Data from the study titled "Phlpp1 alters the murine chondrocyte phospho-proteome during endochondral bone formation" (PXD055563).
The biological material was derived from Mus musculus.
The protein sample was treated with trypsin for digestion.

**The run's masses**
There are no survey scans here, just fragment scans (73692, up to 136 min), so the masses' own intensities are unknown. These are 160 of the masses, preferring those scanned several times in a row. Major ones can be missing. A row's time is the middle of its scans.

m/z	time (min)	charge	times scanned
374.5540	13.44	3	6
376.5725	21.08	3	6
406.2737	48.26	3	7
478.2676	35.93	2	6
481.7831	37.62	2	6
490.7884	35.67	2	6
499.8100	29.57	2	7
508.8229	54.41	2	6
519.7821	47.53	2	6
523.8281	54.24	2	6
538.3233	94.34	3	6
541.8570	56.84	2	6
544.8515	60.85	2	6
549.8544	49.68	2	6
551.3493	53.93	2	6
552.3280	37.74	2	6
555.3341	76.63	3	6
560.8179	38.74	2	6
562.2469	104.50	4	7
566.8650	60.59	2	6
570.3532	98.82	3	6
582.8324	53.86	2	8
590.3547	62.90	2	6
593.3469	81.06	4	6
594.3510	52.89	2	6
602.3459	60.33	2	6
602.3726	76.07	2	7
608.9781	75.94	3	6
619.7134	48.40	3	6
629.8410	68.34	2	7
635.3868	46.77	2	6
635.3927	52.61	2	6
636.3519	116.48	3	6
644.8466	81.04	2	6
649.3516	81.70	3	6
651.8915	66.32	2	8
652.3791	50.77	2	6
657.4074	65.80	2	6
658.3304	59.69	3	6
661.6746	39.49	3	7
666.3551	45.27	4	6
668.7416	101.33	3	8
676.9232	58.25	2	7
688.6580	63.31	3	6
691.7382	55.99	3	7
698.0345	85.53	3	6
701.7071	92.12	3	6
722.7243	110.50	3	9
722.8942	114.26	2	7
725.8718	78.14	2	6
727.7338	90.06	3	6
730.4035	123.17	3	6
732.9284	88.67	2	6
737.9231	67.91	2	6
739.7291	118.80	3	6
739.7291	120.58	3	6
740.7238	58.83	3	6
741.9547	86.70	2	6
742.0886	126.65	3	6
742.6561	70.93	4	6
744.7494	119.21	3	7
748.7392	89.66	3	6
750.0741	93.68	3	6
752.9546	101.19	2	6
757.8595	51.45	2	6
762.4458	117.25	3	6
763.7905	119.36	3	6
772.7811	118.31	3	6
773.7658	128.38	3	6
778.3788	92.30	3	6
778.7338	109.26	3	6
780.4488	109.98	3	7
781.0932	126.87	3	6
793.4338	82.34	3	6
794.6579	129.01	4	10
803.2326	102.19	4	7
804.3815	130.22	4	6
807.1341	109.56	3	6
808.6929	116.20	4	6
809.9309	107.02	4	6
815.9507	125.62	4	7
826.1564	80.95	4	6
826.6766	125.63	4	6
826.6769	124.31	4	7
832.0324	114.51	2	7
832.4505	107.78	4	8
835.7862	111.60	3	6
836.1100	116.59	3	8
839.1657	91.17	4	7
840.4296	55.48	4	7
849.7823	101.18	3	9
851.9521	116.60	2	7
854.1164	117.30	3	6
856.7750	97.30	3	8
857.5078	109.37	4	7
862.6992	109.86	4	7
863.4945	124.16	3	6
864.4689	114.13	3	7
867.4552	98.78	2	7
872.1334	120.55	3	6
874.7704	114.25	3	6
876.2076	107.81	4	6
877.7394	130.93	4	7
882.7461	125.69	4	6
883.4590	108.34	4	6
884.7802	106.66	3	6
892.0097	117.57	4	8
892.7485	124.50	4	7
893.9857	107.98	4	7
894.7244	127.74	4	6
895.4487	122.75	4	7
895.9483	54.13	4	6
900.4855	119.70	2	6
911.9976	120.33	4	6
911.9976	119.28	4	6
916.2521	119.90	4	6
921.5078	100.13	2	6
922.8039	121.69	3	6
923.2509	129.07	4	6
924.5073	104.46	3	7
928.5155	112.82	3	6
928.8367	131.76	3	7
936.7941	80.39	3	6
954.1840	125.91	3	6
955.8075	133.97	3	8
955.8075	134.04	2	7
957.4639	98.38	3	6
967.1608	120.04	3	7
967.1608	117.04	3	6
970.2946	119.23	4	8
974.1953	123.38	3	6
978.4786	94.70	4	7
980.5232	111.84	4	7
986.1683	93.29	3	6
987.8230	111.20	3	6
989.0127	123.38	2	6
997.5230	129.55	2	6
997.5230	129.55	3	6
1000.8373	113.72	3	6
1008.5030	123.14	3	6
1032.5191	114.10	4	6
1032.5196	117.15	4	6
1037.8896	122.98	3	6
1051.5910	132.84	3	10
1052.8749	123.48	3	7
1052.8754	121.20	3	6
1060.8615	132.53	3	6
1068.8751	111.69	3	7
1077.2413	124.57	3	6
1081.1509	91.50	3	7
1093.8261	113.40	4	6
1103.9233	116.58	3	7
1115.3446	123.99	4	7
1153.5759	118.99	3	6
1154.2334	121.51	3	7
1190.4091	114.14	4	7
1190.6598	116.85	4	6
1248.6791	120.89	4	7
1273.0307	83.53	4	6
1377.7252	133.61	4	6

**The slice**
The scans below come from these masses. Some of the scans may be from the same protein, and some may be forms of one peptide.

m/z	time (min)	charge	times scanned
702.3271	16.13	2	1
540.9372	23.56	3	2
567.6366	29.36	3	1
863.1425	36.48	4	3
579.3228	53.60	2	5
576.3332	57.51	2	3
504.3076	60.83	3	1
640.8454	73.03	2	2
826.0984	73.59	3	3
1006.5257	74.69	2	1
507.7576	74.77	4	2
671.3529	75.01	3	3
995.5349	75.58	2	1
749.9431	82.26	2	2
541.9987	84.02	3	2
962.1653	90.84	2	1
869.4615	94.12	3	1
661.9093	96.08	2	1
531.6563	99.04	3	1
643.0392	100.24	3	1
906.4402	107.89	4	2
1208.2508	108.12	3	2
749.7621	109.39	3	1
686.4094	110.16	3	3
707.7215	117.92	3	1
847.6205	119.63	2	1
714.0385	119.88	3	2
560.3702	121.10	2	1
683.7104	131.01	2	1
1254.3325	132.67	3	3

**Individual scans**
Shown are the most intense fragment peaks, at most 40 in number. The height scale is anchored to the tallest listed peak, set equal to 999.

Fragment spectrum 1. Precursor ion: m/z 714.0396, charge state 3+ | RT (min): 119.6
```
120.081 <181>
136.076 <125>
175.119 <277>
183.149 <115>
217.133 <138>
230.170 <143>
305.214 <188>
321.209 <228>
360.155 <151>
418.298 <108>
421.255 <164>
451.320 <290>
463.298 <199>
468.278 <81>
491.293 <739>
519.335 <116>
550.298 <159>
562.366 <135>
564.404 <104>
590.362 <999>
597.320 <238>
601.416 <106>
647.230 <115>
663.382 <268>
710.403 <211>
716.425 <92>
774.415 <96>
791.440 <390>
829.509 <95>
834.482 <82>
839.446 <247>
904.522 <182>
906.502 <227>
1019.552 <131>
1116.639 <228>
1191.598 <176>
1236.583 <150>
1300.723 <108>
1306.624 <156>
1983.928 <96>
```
Sequence: [+304.2071]-WVPFDGDDIQLEFVR (very strong)
Protein: Dolichyl-diphosphooligosaccharide--protein glycosyltransferase 48 kDa subunit (Ddost, O54734)
Identified fragments: b(2) (590.362), b(1) (491.293), y(6) (791.440), y(1) (175.119), y(5) (663.382), a(1) (463.298), tag ion (305.214), y(7) (904.522), Imm-F (120.081), y(10) (1191.598), y(3) (421.255), y(4) (550.298), y(11) (1306.624), int PFD (360.155), b(8) (1236.583), a(2) (562.366), y(8) (1019.552), int PFDGDD (647.230), y(6)-NH3 (774.415), b(4) (834.482)

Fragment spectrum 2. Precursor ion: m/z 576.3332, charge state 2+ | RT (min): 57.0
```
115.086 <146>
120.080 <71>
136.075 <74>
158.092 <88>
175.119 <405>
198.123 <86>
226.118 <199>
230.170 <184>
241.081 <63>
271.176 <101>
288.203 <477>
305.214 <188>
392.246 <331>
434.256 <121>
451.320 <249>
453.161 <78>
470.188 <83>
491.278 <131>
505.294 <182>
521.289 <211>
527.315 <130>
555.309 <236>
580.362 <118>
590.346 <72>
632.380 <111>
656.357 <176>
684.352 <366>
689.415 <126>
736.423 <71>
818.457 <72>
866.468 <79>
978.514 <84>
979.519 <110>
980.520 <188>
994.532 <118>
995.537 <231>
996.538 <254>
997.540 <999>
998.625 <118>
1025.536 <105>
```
Sequence: [+304.2071]-SEITELR (moderate); or [+304.2071]-SELTELR (very weak)
Protein: Keratin, type I cytoskeletal 10 (KRT10, P13645, Homo sapiens) (or a close relative), a common contaminant
Identified fragments (top candidate): y(2) (288.203), y(1) (175.119), b(1) (392.246), b(2) (521.289), tag ion (305.214), y(2)-NH3 (271.176), y(1)-NH3 (158.092)

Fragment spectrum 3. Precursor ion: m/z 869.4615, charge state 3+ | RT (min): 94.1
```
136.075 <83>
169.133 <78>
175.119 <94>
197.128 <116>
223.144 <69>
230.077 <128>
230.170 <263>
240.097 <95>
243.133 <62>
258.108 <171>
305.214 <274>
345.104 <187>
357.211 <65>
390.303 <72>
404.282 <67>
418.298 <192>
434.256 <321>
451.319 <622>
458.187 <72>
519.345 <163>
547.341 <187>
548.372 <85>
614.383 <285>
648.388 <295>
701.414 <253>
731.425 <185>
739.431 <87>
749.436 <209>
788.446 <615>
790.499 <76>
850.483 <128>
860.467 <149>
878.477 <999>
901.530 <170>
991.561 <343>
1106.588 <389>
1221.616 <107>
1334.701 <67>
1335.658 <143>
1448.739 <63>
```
Sequence: [+304.2071]-ELTTEIDN[+0.9840]NIEQISSYK[+304.2071] (strong); or [+304.2071]-ELTTEIDNN[+0.9840]IEQISSYK[+304.2071] (very weak)
Protein: Keratin, type I cytoskeletal 10 (KRT10, P13645, Homo sapiens) (or a close relative), a common contaminant
Identified fragments (top candidate): b(5) (878.477), y(1) (451.319), y(4) (788.446), b(7) (1106.588), b(6) (991.561), b(1) (434.256), b(3) (648.388), y(2) (614.383), tag ion (305.214), y(3) (701.414), b(4) (749.436), b(2) (547.341), int DN[+0.9840]N (345.104), b(4)-H2O (731.425), int EQ (258.108), y(5) (901.530), a(2) (519.345), b(5)-H2O (860.467), b(9) (1335.658), int N[+0.9840]N (230.077), a(5) (850.483), b(8) (1221.616), int EQ-H2O (240.097), Imm-Y (136.075), int IDN[+0.9840]N (458.187), b(10) (1448.739), int EI (243.133)

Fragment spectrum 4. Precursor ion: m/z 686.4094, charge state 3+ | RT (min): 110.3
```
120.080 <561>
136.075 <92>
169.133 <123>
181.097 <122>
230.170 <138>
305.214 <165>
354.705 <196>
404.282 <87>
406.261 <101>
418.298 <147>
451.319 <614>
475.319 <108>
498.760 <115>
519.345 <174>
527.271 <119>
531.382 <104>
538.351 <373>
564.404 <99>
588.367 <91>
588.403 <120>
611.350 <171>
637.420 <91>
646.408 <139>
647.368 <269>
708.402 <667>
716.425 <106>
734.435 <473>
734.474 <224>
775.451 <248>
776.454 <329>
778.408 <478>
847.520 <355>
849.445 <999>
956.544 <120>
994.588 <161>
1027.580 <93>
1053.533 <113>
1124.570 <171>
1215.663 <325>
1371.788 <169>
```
Sequence: [+304.2071]-TLSQLFIDTPVSK[+304.2071] (very strong)
Protein: Polycystin-2 (Pkd2, O35245)
Identified fragments: y(1) (451.319), Imm-F (120.080), b(4) (734.435), y(2) (538.351), b(5) (847.520), y(4) (734.474), b(2) (519.345), tag ion (305.214), b(6) (994.588), b(4)-H2O (716.425), b(1) (406.261), y(3) (637.420), b(3)-H2O (588.367)
Probably mixed in: [+304.2071]-VADGMAFGALLPC[+57.0215]K[+304.2071] [z=3] - b(2) (475.319), y(2) (611.350), b(4) (647.368), y(3) (708.402), b(5) (778.408), b(6) (849.445), b(8) (1053.533), b(9) (1124.570)

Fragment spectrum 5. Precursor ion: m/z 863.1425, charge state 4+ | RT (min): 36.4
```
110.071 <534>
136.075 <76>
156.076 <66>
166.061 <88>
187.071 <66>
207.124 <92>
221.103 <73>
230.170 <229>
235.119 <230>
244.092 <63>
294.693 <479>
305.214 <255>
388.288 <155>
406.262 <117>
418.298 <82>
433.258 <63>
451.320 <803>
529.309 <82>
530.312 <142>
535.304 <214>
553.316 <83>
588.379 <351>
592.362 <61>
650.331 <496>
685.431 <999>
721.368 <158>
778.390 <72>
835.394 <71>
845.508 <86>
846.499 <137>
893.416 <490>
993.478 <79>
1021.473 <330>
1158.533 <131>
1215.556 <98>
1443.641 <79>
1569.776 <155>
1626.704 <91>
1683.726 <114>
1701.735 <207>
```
Sequence: [+304.2071]-TEN[+0.9840]AGDQHGGGGGGGSGAAGGGGGENYDDPHK[+304.2071] (strong)
Protein: Heterogeneous nuclear ribonucleoprotein L (Hnrnpl, Q8R081)
Identified fragments: y(3) (685.431), y(1) (451.320), Imm-H (110.071), b(3) (650.331), b(6) (893.416), y(2) 2+ (294.693), y(2) (588.379), b(7) (1021.473), tag ion (305.214), int PH (235.119), b(2) (535.304), b(17) (1701.735), b(4) (721.368), b(8) (1158.533), b(1) (406.262), b(17)-H2O (1683.726), b(9) (1215.556), int PH-CO (207.124), b(16)-H2O (1626.704), a(7) (993.478), b(13) (1443.641), Imm-Y (136.075), b(5) (778.390), int N[+0.9840]A (187.071), int DQ (244.092)

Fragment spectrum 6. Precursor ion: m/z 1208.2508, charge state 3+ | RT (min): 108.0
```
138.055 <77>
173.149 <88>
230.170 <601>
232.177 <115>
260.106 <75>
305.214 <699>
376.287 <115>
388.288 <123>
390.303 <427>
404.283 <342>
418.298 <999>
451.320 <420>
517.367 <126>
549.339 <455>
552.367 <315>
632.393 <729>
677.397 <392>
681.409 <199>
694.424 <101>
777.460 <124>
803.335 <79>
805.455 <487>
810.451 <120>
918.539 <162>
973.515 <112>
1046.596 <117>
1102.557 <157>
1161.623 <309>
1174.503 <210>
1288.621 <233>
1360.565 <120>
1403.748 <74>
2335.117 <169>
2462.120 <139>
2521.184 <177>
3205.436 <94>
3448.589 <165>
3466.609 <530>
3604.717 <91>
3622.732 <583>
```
Sequence: [+304.2071]-LMQQLQDLEEC[+57.0215]REELDADEYEETK[+304.2071] (very strong)
Protein: Protein LZIC (Lzic, Q8K3C3)
Identified fragments: b(1) (418.298), tag ion (305.214), parent (3622.732), b(4) (805.455), b(2) (549.339), a(1) (390.303), y(1) (451.320), b(3) (677.397), y(2) (552.367), b(7) (1161.623), y(8) (1288.621), y(3) (681.409), b(18) (2521.184), b(16) (2335.117), b(5) (918.539), y(6) (1102.557), y(17) (2462.120), a(4) (777.460), y(4) (810.451), b(6) (1046.596), y(5) (973.515), y(23) (3205.436), int MQ (260.106), b(9) (1403.748)

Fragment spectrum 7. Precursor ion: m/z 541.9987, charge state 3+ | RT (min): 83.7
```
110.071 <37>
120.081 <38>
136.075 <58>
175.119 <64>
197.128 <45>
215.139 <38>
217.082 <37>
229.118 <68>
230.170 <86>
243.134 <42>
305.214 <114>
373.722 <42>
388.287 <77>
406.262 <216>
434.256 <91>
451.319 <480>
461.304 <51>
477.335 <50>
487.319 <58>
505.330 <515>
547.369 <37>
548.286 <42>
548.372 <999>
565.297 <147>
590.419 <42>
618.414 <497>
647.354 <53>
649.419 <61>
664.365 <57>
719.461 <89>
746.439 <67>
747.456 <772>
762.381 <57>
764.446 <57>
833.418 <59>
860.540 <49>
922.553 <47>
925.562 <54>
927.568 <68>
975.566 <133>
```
Sequence: [+304.2071]-TVLEIDTPK[+304.2071] (very strong)
Protein: Collagen alpha-1(V) chain (Col5a1, O88207)
Identified fragments: y(2) (548.372), b(4) (747.456), b(2) (505.330), b(3) (618.414), y(1) (451.319), b(1) (406.262), b(6) (975.566), tag ion (305.214), a(4) (719.461), int ID (229.118), y(4)-H2O (746.439), y(3) (649.419), b(2)-H2O (487.319), y(4) (764.446), a(2) (477.335), b(5) (860.540), a(3) (590.419), int LE (243.134), y(4)-H2O 2+ (373.722), int LE-CO (215.139), int DT (217.082)

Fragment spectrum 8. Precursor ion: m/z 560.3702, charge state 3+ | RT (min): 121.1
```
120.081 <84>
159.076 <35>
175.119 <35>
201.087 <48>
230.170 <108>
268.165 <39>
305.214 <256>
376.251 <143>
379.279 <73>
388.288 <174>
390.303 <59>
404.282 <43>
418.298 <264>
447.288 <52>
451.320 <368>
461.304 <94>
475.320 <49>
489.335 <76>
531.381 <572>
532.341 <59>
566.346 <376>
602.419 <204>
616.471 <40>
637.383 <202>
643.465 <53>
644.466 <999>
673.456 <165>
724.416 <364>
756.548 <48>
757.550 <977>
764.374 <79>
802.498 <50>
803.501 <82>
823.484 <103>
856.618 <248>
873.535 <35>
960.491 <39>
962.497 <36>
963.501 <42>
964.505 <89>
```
Sequence: [+304.2071]-ILILVVSADK[+304.2071] (very strong)
Protein: Diphosphomevalonate decarboxylase (Mvd, Q99JF5)
Identified fragments: b(3) (644.466), b(4) (757.550), b(2) (531.381), y(2) (566.346), y(1) (451.320), y(4) (724.416), b(1) (418.298), tag ion (305.214), b(5) (856.618), y(3) (637.383), y(5) (823.484), a(1) (390.303), a(3) (616.471), int SA (159.076)

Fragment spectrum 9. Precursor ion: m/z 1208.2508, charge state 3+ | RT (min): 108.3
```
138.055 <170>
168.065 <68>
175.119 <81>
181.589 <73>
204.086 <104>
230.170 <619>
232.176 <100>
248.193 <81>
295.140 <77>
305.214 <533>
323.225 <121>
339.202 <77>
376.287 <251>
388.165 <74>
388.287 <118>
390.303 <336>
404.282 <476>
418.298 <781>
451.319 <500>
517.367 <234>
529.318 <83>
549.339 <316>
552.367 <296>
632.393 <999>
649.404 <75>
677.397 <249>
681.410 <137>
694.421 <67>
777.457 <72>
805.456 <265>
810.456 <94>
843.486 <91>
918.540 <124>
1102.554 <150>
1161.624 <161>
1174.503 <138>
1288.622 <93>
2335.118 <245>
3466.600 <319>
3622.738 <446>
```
Same precursor as scan 6 and at about the same time. Recurring here: that scan's b(7), b(16), y(1), y(2), y(3), y(4), y(6) and y(8).
Sequence: [+304.2071]-LMQQLQDLEEC[+57.0215]REELDADEYEETK[+304.2071] (very strong)
Protein: Protein LZIC (Lzic, Q8K3C3)
Identified fragments: b(1) (418.298), tag ion (305.214), y(1) (451.319), parent (3622.738), a(1) (390.303), b(2) (549.339), y(2) (552.367), b(4) (805.456), b(3) (677.397), b(16) (2335.118), b(7) (1161.624), y(6) (1102.554), y(3) (681.410), b(5) (918.540), y(4) (810.456), y(8) (1288.622), a(3) (649.404), int MQQ (388.165), a(4) (777.457)

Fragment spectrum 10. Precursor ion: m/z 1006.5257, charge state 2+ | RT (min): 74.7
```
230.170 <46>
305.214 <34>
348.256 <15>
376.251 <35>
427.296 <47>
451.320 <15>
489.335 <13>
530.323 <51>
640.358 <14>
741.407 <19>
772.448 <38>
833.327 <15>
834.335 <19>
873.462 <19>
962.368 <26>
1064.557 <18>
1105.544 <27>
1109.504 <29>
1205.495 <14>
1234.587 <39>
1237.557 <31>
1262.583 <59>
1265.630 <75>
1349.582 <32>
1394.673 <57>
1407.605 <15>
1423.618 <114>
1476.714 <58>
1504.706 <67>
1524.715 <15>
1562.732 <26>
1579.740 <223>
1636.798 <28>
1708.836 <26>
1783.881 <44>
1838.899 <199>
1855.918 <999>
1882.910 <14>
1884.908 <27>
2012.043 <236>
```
Sequence: [+304.2071]-ALEESNYELEGK[+304.2071] plus a sodium ion in place of a proton (+21.982 Da), site not determined (weak)
Protein: Keratin, type I cytoskeletal 10 (KRT10, P13645, Homo sapiens) (or a close relative), a common contaminant, if the peptide is right
Identified fragments: parent (2012.043), y(8) (1265.630), b(10) (1504.706), b(8) (1262.583), a(10) (1476.714), y(9) (1394.673), a(8) (1234.587), b(1) (376.251), tag ion (305.214), y(11) (1636.798), y(6) (1064.557), a(1) (348.256), y(1) (451.320), b(2) (489.335)

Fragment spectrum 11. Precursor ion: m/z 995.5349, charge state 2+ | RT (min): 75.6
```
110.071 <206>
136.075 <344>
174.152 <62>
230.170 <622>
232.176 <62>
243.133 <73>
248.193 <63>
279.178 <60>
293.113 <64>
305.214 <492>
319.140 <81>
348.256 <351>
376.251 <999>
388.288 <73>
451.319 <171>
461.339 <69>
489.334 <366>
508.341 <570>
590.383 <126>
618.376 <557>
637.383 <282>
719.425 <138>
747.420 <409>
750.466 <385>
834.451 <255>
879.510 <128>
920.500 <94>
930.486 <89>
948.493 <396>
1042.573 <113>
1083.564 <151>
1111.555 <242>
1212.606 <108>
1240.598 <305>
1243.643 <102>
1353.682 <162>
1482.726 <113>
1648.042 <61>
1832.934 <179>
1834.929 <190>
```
Sequence: [+304.2071]-ALEESNYELEGK[+304.2071] (very strong)
Protein: Keratin, type I cytoskeletal 10 (KRT10, P13645, Homo sapiens) (or a close relative), a common contaminant
Identified fragments: b(1) (376.251), y(2) (508.341), b(3) (618.376), tag ion (305.214), b(4) (747.420), b(6) (948.493), y(4) (750.466), b(2) (489.334), a(1) (348.256), Imm-Y (136.075), b(8) (1240.598), y(3) (637.383), b(5) (834.451), b(7) (1111.555), y(1) (451.319), b(9) (1353.682), a(7) (1083.564), a(4) (719.425), y(5) (879.510), a(3) (590.383), b(10) (1482.726), y(6) (1042.573), a(8) (1212.606), y(8) (1243.643), a(6) (920.500), b(6)-H2O (930.486), int LE (243.133), a(2) (461.339), int YE (293.113)

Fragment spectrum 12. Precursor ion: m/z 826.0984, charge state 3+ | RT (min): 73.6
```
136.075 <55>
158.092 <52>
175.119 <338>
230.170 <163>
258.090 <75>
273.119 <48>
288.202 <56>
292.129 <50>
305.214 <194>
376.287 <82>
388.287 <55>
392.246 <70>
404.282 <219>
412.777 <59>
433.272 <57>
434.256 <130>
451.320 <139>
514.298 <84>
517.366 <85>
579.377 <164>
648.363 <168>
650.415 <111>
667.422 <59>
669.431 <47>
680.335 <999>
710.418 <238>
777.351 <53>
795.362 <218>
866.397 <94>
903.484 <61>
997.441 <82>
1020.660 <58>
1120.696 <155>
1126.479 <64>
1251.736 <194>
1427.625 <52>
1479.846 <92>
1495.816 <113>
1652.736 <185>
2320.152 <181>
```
Sequence: [+304.2071]-SK[+304.2071]PGAAMVEMADGYAVDR (very strong)
Protein: Heterogeneous nuclear ribonucleoprotein L (Hnrnpl, Q8R081)
Identified fragments: y(6) (680.335), y(1) (175.119), y(7) (795.362), b(7) (1251.736), tag ion (305.214), y(16) (1652.736), b(6) (1120.696), y(8) (866.397), b(9) (1479.846), y(9) (997.441), b(1) (392.246), y(10) (1126.479), b(2) 2+ (412.777), Imm-Y (136.075), y(7)-H2O (777.351), y(1)-NH3 (158.092), y(13) (1427.625), int GYA (292.129), y(2)-NH3 (273.119)

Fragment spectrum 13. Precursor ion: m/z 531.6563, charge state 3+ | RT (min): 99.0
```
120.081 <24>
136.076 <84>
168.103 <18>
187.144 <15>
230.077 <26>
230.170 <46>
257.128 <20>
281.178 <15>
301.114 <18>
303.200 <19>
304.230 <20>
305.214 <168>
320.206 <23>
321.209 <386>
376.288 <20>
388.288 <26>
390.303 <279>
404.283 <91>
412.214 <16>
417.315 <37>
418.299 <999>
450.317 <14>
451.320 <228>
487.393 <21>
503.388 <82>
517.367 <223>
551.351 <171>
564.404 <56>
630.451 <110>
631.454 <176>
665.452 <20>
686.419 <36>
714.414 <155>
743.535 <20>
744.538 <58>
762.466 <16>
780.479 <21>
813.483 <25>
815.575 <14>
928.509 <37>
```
Sequence: [+304.2071]-VFYVDTLK[+304.2071] (very strong)
Protein: WD repeat-containing protein 3 (Wdr3, Q8BHB4)
Identified fragments: y(1) (451.320), b(2) (551.351), tag ion (305.214), b(3) (714.414), b(1) (404.283), Imm-Y (136.076), y(2) (564.404), b(5) (928.509), a(3) (686.419), b(4) (813.483), Imm-F (120.081), y(4) (780.479), y(3) (665.452), a(1) (376.288), y(4)-H2O (762.466)

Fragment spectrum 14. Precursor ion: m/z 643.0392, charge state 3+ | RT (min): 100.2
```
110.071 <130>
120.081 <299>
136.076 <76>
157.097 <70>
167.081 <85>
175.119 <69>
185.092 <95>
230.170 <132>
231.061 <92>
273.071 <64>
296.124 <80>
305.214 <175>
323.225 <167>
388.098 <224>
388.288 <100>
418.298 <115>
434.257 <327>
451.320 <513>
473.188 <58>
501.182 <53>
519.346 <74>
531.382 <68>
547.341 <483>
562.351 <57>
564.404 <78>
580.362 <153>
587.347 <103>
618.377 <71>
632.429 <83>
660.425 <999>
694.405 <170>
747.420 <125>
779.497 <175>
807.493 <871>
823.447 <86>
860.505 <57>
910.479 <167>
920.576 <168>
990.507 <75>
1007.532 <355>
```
Sequence: [+304.2071]-EILFIPSENEK[+304.2071] (very strong)
Protein: Peptide-N(4)-(N-acetyl-beta-glucosaminyl)asparagine amidase (Ngly1, Q9JI78)
Identified fragments: b(3) (660.425), b(4) (807.493), y(1) (451.320), b(2) (547.341), y(6) (1007.532), b(1) (434.257), Imm-F (120.081), tag ion (305.214), a(4) (779.497), y(3) (694.405), b(5) (920.576), y(5) (910.479), y(2) (580.362), int PS (185.092), y(4) (823.447), int PS-H2O (167.081), a(3) (632.429), y(6)-NH3 (990.507), a(2) (519.346), int PS-CO (157.097), y(2)-H2O (562.351)

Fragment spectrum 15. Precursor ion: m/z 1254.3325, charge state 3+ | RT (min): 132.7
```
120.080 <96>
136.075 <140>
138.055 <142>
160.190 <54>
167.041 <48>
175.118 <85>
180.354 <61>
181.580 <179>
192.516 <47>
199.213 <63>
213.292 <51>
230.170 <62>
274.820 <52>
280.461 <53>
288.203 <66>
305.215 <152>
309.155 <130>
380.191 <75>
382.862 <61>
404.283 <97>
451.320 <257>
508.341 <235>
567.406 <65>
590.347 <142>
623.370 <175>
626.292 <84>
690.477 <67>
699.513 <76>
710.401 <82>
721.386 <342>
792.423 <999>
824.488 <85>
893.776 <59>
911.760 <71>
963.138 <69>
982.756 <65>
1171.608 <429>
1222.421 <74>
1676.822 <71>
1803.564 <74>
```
Sequence: [+304.2071]-VGEMAPPNAYTVTDLVEYSIIIEQLSN[+0.9840]GK[+304.2071] (strong)
Protein: Dolichyl-diphosphooligosaccharide--protein glycosyltransferase 48 kDa subunit (Ddost, O54734)
Identified fragments: b(5) (792.423), b(9) (1171.608), b(4) (721.386), y(1) (451.320), y(2) (508.341), y(3) (623.370), tag ion (305.215), b(3) (590.347), Imm-Y (136.075), int PPN (309.155), b(1) (404.283), y(4) (710.401), int APPN (380.191)

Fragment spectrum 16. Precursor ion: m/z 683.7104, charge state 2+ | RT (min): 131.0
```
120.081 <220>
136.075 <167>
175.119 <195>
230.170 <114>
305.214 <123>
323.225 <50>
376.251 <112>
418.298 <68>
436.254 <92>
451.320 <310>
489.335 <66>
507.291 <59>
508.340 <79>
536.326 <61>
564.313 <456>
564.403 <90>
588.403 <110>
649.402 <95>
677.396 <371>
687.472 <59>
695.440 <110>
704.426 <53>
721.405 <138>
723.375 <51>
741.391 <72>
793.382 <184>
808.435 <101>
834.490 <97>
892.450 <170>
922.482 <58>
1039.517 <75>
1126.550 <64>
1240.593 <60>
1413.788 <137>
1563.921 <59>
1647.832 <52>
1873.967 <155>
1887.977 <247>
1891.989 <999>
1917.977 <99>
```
Sequence: unidentified

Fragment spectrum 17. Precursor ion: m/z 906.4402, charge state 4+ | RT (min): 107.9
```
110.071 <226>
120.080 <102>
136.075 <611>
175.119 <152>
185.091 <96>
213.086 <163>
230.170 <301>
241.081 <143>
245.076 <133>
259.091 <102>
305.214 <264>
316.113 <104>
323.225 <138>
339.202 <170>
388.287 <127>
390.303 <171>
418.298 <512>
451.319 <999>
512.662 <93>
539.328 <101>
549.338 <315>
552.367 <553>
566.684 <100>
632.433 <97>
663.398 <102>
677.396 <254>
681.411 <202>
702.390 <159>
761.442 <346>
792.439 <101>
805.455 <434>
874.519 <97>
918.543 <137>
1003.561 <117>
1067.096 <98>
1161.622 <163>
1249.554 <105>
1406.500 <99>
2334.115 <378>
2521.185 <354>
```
The same neutral mass as scan 6, in a different charge state and at about the same time. Recurring here: that scan's b(3), b(4), b(5), b(7), b(18), y(1), y(2) and y(3).
Sequence: [+304.2071]-LMQQLQDLEEC[+57.0215]REELDADEYEETK[+304.2071] (strong)
Protein: Protein LZIC (Lzic, Q8K3C3)
Identified fragments: y(1) (451.319), Imm-Y (136.075), y(2) (552.367), b(1) (418.298), b(4) (805.455), b(18) (2521.185), b(2) (549.338), tag ion (305.214), b(3) (677.396), y(3) (681.411), a(1) (390.303), b(7) (1161.622), int EE-H2O (241.081), b(5) (918.543), int DE (245.076), int ADE (316.113), int EE (259.091), y(3)-H2O (663.398), y(4)-H2O (792.439)

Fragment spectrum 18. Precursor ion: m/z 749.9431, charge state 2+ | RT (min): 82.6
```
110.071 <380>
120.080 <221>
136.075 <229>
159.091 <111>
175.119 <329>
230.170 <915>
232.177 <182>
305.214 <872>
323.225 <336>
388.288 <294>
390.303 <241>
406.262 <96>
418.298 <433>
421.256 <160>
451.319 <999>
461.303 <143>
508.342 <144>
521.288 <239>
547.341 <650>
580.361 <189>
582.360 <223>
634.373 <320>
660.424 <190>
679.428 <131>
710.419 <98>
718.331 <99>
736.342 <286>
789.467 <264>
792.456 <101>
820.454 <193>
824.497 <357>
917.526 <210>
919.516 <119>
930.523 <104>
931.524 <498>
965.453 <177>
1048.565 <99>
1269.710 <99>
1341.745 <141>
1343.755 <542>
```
Sequence: [+304.2071]-LEIEQMK[+304.2071] (very strong)
Protein: Collagen alpha-1(V) chain (Col5a1, O88207)
Identified fragments: y(1) (451.319), tag ion (305.214), b(2) (547.341), b(1) (418.298), b(4) (789.467), a(1) (390.303), y(2) (582.360), b(5) (917.526), b(3) (660.424), b(6) (1048.565), y(3) (710.419)

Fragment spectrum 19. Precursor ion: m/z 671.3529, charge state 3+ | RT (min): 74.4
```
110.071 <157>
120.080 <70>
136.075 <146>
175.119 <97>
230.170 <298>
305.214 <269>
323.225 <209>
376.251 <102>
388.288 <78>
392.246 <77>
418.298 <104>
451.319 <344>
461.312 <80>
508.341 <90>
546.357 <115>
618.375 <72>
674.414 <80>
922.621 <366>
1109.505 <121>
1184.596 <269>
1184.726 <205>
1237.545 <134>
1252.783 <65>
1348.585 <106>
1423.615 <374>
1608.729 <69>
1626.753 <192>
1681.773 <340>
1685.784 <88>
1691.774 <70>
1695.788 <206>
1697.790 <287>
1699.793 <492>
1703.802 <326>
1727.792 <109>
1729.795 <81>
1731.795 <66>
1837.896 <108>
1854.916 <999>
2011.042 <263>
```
Sequence: [+304.2071]-ALEESNYELEGK[+304.2071], carrying a sodium ion in place of a proton (+21.982 Da) at an undetermined site (weak)
Protein: Keratin, type I cytoskeletal 10 (KRT10, P13645, Homo sapiens) (or a close relative), a common contaminant, if the peptide is right
Identified fragments: y(1) (451.319), tag ion (305.214), Imm-Y (136.075), b(1) (376.251), y(2) (508.341), b(3) (618.375)

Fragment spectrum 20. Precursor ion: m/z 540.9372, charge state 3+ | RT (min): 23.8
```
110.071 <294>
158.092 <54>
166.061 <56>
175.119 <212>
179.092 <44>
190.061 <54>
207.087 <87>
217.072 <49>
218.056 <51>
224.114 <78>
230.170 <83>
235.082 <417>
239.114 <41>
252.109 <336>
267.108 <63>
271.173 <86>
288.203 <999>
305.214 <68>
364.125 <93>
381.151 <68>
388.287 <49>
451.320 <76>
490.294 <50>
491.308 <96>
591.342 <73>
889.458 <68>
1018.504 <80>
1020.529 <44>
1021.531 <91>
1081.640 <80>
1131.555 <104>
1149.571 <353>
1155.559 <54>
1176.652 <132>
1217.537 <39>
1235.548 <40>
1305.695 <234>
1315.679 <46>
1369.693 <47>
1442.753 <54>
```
Sequence: NHEEEM[+15.9949]K[+304.2071]DLR (moderate)
Protein: Keratin, type I cytoskeletal 10 (KRT10, P13645, Homo sapiens) (or a close relative), a common contaminant, if the peptide is right
Identified fragments: y(2) (288.203), b(2)-NH3 (235.082), b(2) (252.109), Imm-H (110.071), y(8)-CH4SO (1305.695), y(1) (175.119), y(7)-CH4SO (1176.652), b(3)-NH3 (364.125), y(2)-NH3 (271.173), a(2) (224.114), b(3) (381.151), tag ion (305.214), int HE (267.108), y(1)-NH3 (158.092), y(9)-CH4SO (1442.753), y(8) (1369.693), int HE-CO (239.114)

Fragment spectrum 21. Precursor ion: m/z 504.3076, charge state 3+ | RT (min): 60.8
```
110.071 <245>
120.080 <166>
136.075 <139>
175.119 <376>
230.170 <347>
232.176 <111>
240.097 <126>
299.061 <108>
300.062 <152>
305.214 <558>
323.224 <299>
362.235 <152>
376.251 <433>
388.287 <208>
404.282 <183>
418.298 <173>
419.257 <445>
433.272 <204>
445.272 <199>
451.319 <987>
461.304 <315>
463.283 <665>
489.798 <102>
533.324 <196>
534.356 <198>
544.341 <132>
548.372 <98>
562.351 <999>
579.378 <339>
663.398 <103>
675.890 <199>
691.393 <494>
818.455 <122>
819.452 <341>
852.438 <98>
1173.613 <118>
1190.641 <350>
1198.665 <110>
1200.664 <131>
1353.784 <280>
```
Sequence: [+304.2071]-ASVEQLQK[+304.2071] (very strong)
Protein: Peptide-N(4)-(N-acetyl-beta-glucosaminyl)asparagine amidase (Ngly1, Q9JI78)
Identified fragments: b(3) (562.351), y(1) (451.319), b(2) (463.283), tag ion (305.214), b(4) (691.393), b(1) (376.251), b(5) (819.452), y(2) (579.378), b(2)-H2O (445.272), a(3) (534.356), b(3)-H2O (544.341), a(4) (663.398)

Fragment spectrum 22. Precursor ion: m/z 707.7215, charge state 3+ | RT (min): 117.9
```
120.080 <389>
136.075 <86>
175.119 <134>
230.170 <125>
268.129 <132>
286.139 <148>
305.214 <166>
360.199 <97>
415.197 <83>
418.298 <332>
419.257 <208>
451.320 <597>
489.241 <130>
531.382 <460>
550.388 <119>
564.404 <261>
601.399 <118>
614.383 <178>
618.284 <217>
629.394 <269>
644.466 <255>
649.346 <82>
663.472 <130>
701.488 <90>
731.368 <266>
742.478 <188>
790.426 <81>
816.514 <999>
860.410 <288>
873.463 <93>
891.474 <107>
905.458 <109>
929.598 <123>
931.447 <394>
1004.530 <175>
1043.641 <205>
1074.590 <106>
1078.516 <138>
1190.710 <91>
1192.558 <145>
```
Sequence: [+304.2071]-IILGDINFAEIEEANR (very strong)
Protein: Polycystin-2 (Pkd2, O35245)
Identified fragments: b(5) (816.514), b(2) (531.382), y(8) (931.447), Imm-F (120.080), b(1) (418.298), y(7) (860.410), y(6) (731.368), b(3) (644.466), y(5) (618.284), b(7) (1043.641), tag ion (305.214), int LGD (286.139), y(10) (1192.558), y(9) (1078.516), y(1) (175.119), y(4) (489.241), b(6) (929.598), y(3) (360.199), b(8) (1190.710), b(4) (701.488)

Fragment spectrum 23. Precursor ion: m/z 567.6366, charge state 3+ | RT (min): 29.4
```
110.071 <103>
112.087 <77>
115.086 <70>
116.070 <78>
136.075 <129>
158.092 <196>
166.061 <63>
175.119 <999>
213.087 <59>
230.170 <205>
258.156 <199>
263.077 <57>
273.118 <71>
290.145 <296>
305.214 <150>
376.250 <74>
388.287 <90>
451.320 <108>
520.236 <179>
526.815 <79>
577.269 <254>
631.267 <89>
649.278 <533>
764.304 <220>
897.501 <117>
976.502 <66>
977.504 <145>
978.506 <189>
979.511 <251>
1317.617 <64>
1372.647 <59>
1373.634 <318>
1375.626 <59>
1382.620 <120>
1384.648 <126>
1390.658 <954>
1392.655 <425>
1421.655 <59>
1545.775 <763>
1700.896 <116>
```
Sequence: [+304.2071]-AK[+304.2071]EDETEDR (very strong)
Protein: TP53-binding protein 1 (Tp53bp1, P70399)
Identified fragments: y(1) (175.119), y(5) (649.278), y(2) (290.145), y(6) (764.304), y(1)-NH3 (158.092), y(4) (520.236), tag ion (305.214), parent (1700.896), y(5)-H2O (631.267), b(4) 2+ (526.815), Imm-R-NH3 (112.087), b(1) (376.250), y(2)-NH3 (273.118)

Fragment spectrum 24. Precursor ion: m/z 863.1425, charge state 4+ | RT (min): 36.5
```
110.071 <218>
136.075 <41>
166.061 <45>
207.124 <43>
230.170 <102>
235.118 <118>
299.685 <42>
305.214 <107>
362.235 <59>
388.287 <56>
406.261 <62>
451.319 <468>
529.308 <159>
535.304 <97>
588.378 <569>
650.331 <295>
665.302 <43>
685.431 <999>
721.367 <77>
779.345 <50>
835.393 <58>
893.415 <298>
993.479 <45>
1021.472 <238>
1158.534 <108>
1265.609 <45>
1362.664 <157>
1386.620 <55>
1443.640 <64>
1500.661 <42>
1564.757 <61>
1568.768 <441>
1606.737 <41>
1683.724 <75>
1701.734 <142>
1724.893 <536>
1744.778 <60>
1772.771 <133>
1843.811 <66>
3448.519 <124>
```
Same precursor as scan 5 and at about the same time. The peaks in common include scan 5's b(6), b(7), b(8), b(13), b(17), y(1), y(2) and y(3).
Sequence: [+304.2071]-TEN[+0.9840]AGDQHGGGGGGGSGAAGGGGGENYDDPHK[+304.2071] (very strong)
Protein: Heterogeneous nuclear ribonucleoprotein L (Hnrnpl, Q8R081)
Identified fragments: y(3) (685.431), y(2) (588.378), y(1) (451.319), b(6) (893.415), b(3) (650.331), b(7) (1021.472), Imm-H (110.071), b(17) (1701.734), b(18) (1772.771), int PH (235.118), b(8) (1158.534), tag ion (305.214), b(2) (535.304), b(4) (721.367), b(17)-H2O (1683.724), b(19) (1843.811), b(13) (1443.640), b(1) (406.261), a(18) (1744.778), b(12) (1386.620), b(15) 2+ (779.345), a(7) (993.479), b(11) 2+ (665.302), int PH-CO (207.124), b(14) (1500.661), Imm-Y (136.075), y(13) (1606.737)

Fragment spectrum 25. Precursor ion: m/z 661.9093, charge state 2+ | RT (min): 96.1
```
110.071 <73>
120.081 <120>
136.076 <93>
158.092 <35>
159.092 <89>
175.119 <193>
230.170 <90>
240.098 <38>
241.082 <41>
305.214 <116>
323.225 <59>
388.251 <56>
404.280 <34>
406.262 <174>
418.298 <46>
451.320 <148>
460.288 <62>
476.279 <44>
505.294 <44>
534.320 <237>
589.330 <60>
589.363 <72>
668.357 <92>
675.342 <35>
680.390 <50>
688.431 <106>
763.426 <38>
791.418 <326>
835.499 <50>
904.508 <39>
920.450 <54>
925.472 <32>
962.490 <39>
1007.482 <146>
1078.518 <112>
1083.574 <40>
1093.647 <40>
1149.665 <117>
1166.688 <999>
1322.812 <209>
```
Sequence: [+304.2071]-GNIVFVTLR (strong)
Protein: WD repeat-containing protein 3 (Wdr3, Q8BHB4)
Identified fragments: parent (1322.812), y(1) (175.119), Imm-F (120.081), tag ion (305.214), b(4) (688.431), b(3) (589.363), b(5) (835.499), b(2) (476.279), y(1)-NH3 (158.092)
Probably mixed in: [+304.2071]-AEYWAVSSLTGENVR [z=3] - b(2) (505.294), b(3) (668.357), y(6) (675.342), b(5) (925.472), y(9) (962.490)

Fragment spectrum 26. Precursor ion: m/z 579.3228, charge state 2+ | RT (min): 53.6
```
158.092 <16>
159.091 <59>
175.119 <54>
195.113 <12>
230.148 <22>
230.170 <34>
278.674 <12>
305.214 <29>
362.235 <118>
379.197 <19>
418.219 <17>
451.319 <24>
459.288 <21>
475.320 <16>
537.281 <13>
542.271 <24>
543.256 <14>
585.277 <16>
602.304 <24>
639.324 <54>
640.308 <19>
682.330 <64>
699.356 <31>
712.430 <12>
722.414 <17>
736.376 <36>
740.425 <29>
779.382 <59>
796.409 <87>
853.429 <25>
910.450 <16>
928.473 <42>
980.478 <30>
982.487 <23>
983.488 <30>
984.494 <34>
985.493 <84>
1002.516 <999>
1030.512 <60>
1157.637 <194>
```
Sequence: [+304.2071]-GPPPSWGR (very strong)
Protein: Serine/arginine-rich splicing factor 3 (Srsf3, P84104)
Identified fragments: parent (1157.637), b(1) (362.235), y(7) (796.409), y(6)-NH3 (682.330), y(7)-NH3 (779.382), Imm-W (159.091), y(1) (175.119), y(6) (699.356), tag ion (305.214), b(5) (740.425), y(5) (602.304), b(2) (459.288), int PPPS (379.197), b(5)-H2O (722.414), y(3) (418.219), y(1)-NH3 (158.092), y(5)-NH3 (585.277), a(5) (712.430)

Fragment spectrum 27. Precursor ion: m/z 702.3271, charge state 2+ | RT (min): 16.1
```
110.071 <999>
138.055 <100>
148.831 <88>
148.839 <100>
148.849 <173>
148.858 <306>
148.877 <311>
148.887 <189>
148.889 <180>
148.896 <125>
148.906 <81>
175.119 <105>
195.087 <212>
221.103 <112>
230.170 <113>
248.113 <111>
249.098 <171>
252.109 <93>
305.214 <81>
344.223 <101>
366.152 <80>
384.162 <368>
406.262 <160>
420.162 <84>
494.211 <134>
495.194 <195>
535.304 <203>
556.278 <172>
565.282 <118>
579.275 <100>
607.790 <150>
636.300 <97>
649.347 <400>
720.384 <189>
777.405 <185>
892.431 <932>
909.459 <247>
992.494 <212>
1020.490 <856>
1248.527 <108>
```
Sequence: [+304.2071]-TENAGDQHGGGG (very strong)
Protein: Heterogeneous nuclear ribonucleoprotein L (Hnrnpl, Q8R081)
Identified fragments: Imm-H (110.071), b(6) (892.431), b(7) (1020.490), b(3) (649.347), y(5) (384.162), int HG (195.087), a(7) (992.494), b(2) (535.304), y(6)-NH3 (495.194), b(4) (720.384), b(5) (777.405), b(1) (406.262), b(9) 2+ (607.790), b(8) 2+ (579.275), b(10) 2+ (636.300), int HGG (252.109), tag ion (305.214)

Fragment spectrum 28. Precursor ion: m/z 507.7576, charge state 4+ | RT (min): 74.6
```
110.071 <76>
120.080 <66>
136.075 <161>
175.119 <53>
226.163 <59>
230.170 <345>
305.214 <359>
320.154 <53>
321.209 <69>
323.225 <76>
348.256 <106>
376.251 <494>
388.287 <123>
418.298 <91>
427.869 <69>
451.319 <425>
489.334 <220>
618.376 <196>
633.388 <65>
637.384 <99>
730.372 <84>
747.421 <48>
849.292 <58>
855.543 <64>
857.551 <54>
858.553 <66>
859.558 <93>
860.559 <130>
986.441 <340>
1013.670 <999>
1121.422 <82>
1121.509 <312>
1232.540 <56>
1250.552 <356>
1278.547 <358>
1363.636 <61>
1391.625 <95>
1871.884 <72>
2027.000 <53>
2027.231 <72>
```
Compared with scan 11, this peptide measures about 37.95 Da heavier. Recurring here: scan 11's b(1), b(2), b(3), y(1) and y(3). Shifted by that mass: scan 11's b(6) to 986.441, b(8) to 1278.547, b(9) to 1391.625.
Sequence: [+304.2071]-ALEESNYELEGK[+304.2071] with a calcium ion in place of two protons (+37.947 Da); the site is not settled (strong)
Protein: Keratin, type I cytoskeletal 10 (KRT10, P13645, Homo sapiens) (or a close relative), a common contaminant
Identified fragments: b(1) (376.251), y(1) (451.319), tag ion (305.214), b(8) (1278.547), a(8) (1250.552), b(6) (986.441), b(2) (489.334), b(3) (618.376), Imm-Y (136.075), a(1) (348.256), y(3) (637.384), b(9) (1391.625), a(9) (1363.636), y(1) 2+ (226.163)

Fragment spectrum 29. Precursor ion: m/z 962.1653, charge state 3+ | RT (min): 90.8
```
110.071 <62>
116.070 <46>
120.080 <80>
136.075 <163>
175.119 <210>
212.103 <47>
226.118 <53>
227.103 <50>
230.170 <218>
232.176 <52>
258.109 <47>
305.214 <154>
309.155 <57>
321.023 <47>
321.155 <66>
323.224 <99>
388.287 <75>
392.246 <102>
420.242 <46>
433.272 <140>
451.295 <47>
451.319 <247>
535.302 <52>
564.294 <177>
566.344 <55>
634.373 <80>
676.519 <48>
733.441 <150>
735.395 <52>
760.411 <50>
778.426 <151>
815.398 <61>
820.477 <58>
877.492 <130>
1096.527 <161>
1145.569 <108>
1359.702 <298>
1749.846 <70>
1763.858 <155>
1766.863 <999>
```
Sequence: [+304.2071]-ETVVSGPLGVEDISPSM[+15.9949]SPDDK[+304.2071] via the M+1 peak (weak); or [+304.2071]-ETVVSGP[+15.9949]LGVEDISPSMSPDDK[+304.2071] via the M+1 peak (very weak); or [+304.2071]-ETVVSGPLGVEDISP[+15.9949]SMSPDDK[+304.2071] via the M+1 peak (very weak)
Protein: TP53-binding protein 1 (Tp53bp1, P70399)
Identified fragments (top candidate): y(1) (451.319), tag ion (305.214), y(4) (778.426), b(4) (733.441), b(6) (877.492), b(3) (634.373), b(5) (820.477), y(2) (566.344), b(2) (535.302), y(4)-H2O (760.411)

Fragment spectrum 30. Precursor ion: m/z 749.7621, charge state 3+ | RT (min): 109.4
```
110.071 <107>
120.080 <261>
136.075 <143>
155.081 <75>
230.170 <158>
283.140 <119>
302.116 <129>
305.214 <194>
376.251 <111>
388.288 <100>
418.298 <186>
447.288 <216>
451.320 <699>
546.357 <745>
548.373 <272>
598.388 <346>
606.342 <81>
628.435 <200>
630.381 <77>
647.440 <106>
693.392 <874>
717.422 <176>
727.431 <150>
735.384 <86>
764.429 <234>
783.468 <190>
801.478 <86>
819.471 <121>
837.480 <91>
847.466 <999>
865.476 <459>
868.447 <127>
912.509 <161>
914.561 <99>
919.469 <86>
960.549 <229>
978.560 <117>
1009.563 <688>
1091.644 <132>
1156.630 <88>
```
Sequence: [+304.2071]-AAVM[+15.9949]ATLLFPGQEFK[+304.2071] (very strong)
Protein: Methylthioribulose-1-phosphate dehydratase (Apip, Q9WVQ5)
Identified fragments: b(6)-H2O (847.466), b(4) (693.392), b(3) (546.357), y(1) (451.320), y(6) (1009.563), b(6) (865.476), y(2) (598.388), Imm-F (120.080), b(5) (764.429), b(7)-H2O (960.549), b(2) (447.288), tag ion (305.214), y(5) (912.509), y(3) (727.431), b(8) (1091.644), int PGQ (283.140), b(7) (978.560), b(1) (376.251), b(7)-CH4SO (914.561), y(4)-H2O (837.480), y(7) (1156.630), b(6)-CH4SO (801.478), int PG (155.081)

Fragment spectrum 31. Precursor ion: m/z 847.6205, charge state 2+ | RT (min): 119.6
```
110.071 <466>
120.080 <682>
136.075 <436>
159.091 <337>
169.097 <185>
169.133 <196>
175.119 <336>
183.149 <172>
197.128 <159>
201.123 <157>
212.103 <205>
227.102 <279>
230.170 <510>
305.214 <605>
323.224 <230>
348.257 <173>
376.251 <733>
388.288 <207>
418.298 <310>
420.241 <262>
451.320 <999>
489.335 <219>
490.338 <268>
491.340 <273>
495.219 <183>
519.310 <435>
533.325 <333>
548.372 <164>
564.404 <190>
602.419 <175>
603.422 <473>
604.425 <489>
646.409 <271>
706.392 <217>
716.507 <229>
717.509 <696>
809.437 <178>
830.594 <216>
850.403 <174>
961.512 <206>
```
Sequence: not identified

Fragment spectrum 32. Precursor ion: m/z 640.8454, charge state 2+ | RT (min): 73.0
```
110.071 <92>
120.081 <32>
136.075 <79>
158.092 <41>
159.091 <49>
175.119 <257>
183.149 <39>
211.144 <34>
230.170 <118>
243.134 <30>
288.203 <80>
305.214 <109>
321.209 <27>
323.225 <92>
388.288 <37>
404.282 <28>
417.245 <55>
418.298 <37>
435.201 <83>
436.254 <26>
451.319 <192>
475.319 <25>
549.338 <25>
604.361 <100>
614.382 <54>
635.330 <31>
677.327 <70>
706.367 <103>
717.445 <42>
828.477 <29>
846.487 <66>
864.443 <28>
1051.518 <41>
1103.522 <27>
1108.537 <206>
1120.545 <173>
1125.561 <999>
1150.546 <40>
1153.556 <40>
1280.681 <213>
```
Sequence: [+304.2071]-GLEIEMER (very strong)
Protein: Polycystin-2 (Pkd2, O35245)
Identified fragments: y(1) (175.119), parent (1280.681), tag ion (305.214), b(3) (604.361), y(3) (435.201), y(5) (677.327), b(5) (846.487), b(4) (717.445), y(1)-NH3 (158.092), b(5)-H2O (828.477), b(2) (475.319)

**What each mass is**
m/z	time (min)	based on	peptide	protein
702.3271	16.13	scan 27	[+304.2071]-TENAGDQHGGGG	Hnrnpl
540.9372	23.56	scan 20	NHEEEM[+15.9949]K[+304.2071]DLR (uncertain)	KRT10 of Homo sapiens (or a close relative), a contaminant, if the peptide is right
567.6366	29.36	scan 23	[+304.2071]-AK[+304.2071]EDETEDR	Tp53bp1
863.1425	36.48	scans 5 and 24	[+304.2071]-TEN[+0.9840]AGDQHGGGGGGGSGAAGGGGGENYDDPHK[+304.2071]	Hnrnpl
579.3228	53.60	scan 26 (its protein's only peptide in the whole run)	[+304.2071]-GPPPSWGR	Srsf3 (rests on one peptide)
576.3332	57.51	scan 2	[+304.2071]-SEITELR (I or L uncertain)	KRT10 of Homo sapiens (or a close relative), a contaminant
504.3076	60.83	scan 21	[+304.2071]-ASVEQLQK[+304.2071]	Ngly1
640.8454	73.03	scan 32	[+304.2071]-GLEIEMER	Pkd2
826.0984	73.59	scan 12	[+304.2071]-SK[+304.2071]PGAAMVEMADGYAVDR	Hnrnpl
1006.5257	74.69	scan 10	[+304.2071]-ALEESNYELEGK[+304.2071], carrying a sodium ion in place of a proton (+21.982 Da) at an undetermined site (only a guess)	KRT10 of Homo sapiens (or a close relative), a contaminant, if the peptide is right
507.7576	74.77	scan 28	[+304.2071]-ALEESNYELEGK[+304.2071] with a calcium ion in place of two protons (+37.947 Da) (unlocalised)	KRT10 of Homo sapiens (or a close relative), a contaminant
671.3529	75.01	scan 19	[+304.2071]-ALEESNYELEGK[+304.2071] with a sodium ion in place of a proton (+21.982 Da) (unlocalised) (only a guess)	KRT10 of Homo sapiens (or a close relative), a contaminant, if the peptide is right
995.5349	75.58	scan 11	[+304.2071]-ALEESNYELEGK[+304.2071]	KRT10 of Homo sapiens (or a close relative), a contaminant
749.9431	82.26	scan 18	[+304.2071]-LEIEQMK[+304.2071]	Col5a1
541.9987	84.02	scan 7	[+304.2071]-TVLEIDTPK[+304.2071]	Col5a1
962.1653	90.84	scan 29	[+304.2071]-ETVVSGPLGVEDISPSM[+15.9949]SPDDK[+304.2071] via the M+1 peak (site uncertain)	Tp53bp1
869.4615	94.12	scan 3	[+304.2071]-ELTTEIDN[+0.9840]NIEQISSYK[+304.2071] (site uncertain)	KRT10 of Homo sapiens (or a close relative), a contaminant
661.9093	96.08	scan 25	[+304.2071]-GNIVFVTLR	Wdr3
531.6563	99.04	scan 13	[+304.2071]-VFYVDTLK[+304.2071]	Wdr3
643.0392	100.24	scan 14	[+304.2071]-EILFIPSENEK[+304.2071]	Ngly1
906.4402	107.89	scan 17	[+304.2071]-LMQQLQDLEEC[+57.0215]REELDADEYEETK[+304.2071]	Lzic
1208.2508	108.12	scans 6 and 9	[+304.2071]-LMQQLQDLEEC[+57.0215]REELDADEYEETK[+304.2071]	Lzic
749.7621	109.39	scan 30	[+304.2071]-AAVM[+15.9949]ATLLFPGQEFK[+304.2071]	Apip
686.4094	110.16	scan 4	[+304.2071]-TLSQLFIDTPVSK[+304.2071]	Pkd2
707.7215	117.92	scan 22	[+304.2071]-IILGDINFAEIEEANR	Pkd2
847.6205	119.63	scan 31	not assigned	-
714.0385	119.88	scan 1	[+304.2071]-WVPFDGDDIQLEFVR	Ddost
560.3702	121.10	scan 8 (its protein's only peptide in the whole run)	[+304.2071]-ILILVVSADK[+304.2071]	Mvd (rests on one peptide)
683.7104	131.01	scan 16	not assigned	-
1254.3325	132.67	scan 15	[+304.2071]-VGEMAPPNAYTVTDLVEYSIIIEQLSN[+0.9840]GK[+304.2071]	Ddost

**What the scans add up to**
- Scans 1 and 15: 2 peptides of Dolichyl-diphosphooligosaccharide--protein glycosyltransferase 48 kDa subunit (Ddost, O54734). These scans cover residues 301-344 of its 441 residues.
- Scans 2, 3, 11 and 28: 3 peptides of Keratin, type I cytoskeletal 10 (KRT10, P13645, Homo sapiens), a common contaminant. These scans cover residues 166-177 and 346-369 of its 584 residues. 1 of the peptides could also come from a close relative. Scans 10, 19 and 20 may belong here too.
- Scans 4, 22 and 32: 3 peptides of Polycystin-2 (Pkd2, O35245). These scans cover residues 47-54, 250-262 and 637-652 of its 966 residues.
- Scans 5, 12, 24 and 27: 3 peptides of Heterogeneous nuclear ribonucleoprotein L (Hnrnpl, Q8R081). These scans cover residues 63-94 and 414-431 of its 586 residues.
- Scans 7 and 18: 2 peptides of Collagen alpha-1(V) chain (Col5a1, O88207). These scans cover residues 1620-1626 and 1798-1806 of its 1838 residues.
- Scans 13 and 25: 2 peptides of WD repeat-containing protein 3 (Wdr3, Q8BHB4). These scans cover residues 24-32 and 574-581 of its 942 residues.
- Scans 14 and 21: 2 peptides of Peptide-N(4)-(N-acetyl-beta-glucosaminyl)asparagine amidase (Ngly1, Q9JI78). These scans cover residues 93-100 and 475-485 of its 651 residues.
- Scans 23 and 29: 2 peptides of TP53-binding protein 1 (Tp53bp1, P70399). These scans cover residues 585-593 and 1410-1431 of its 1969 residues.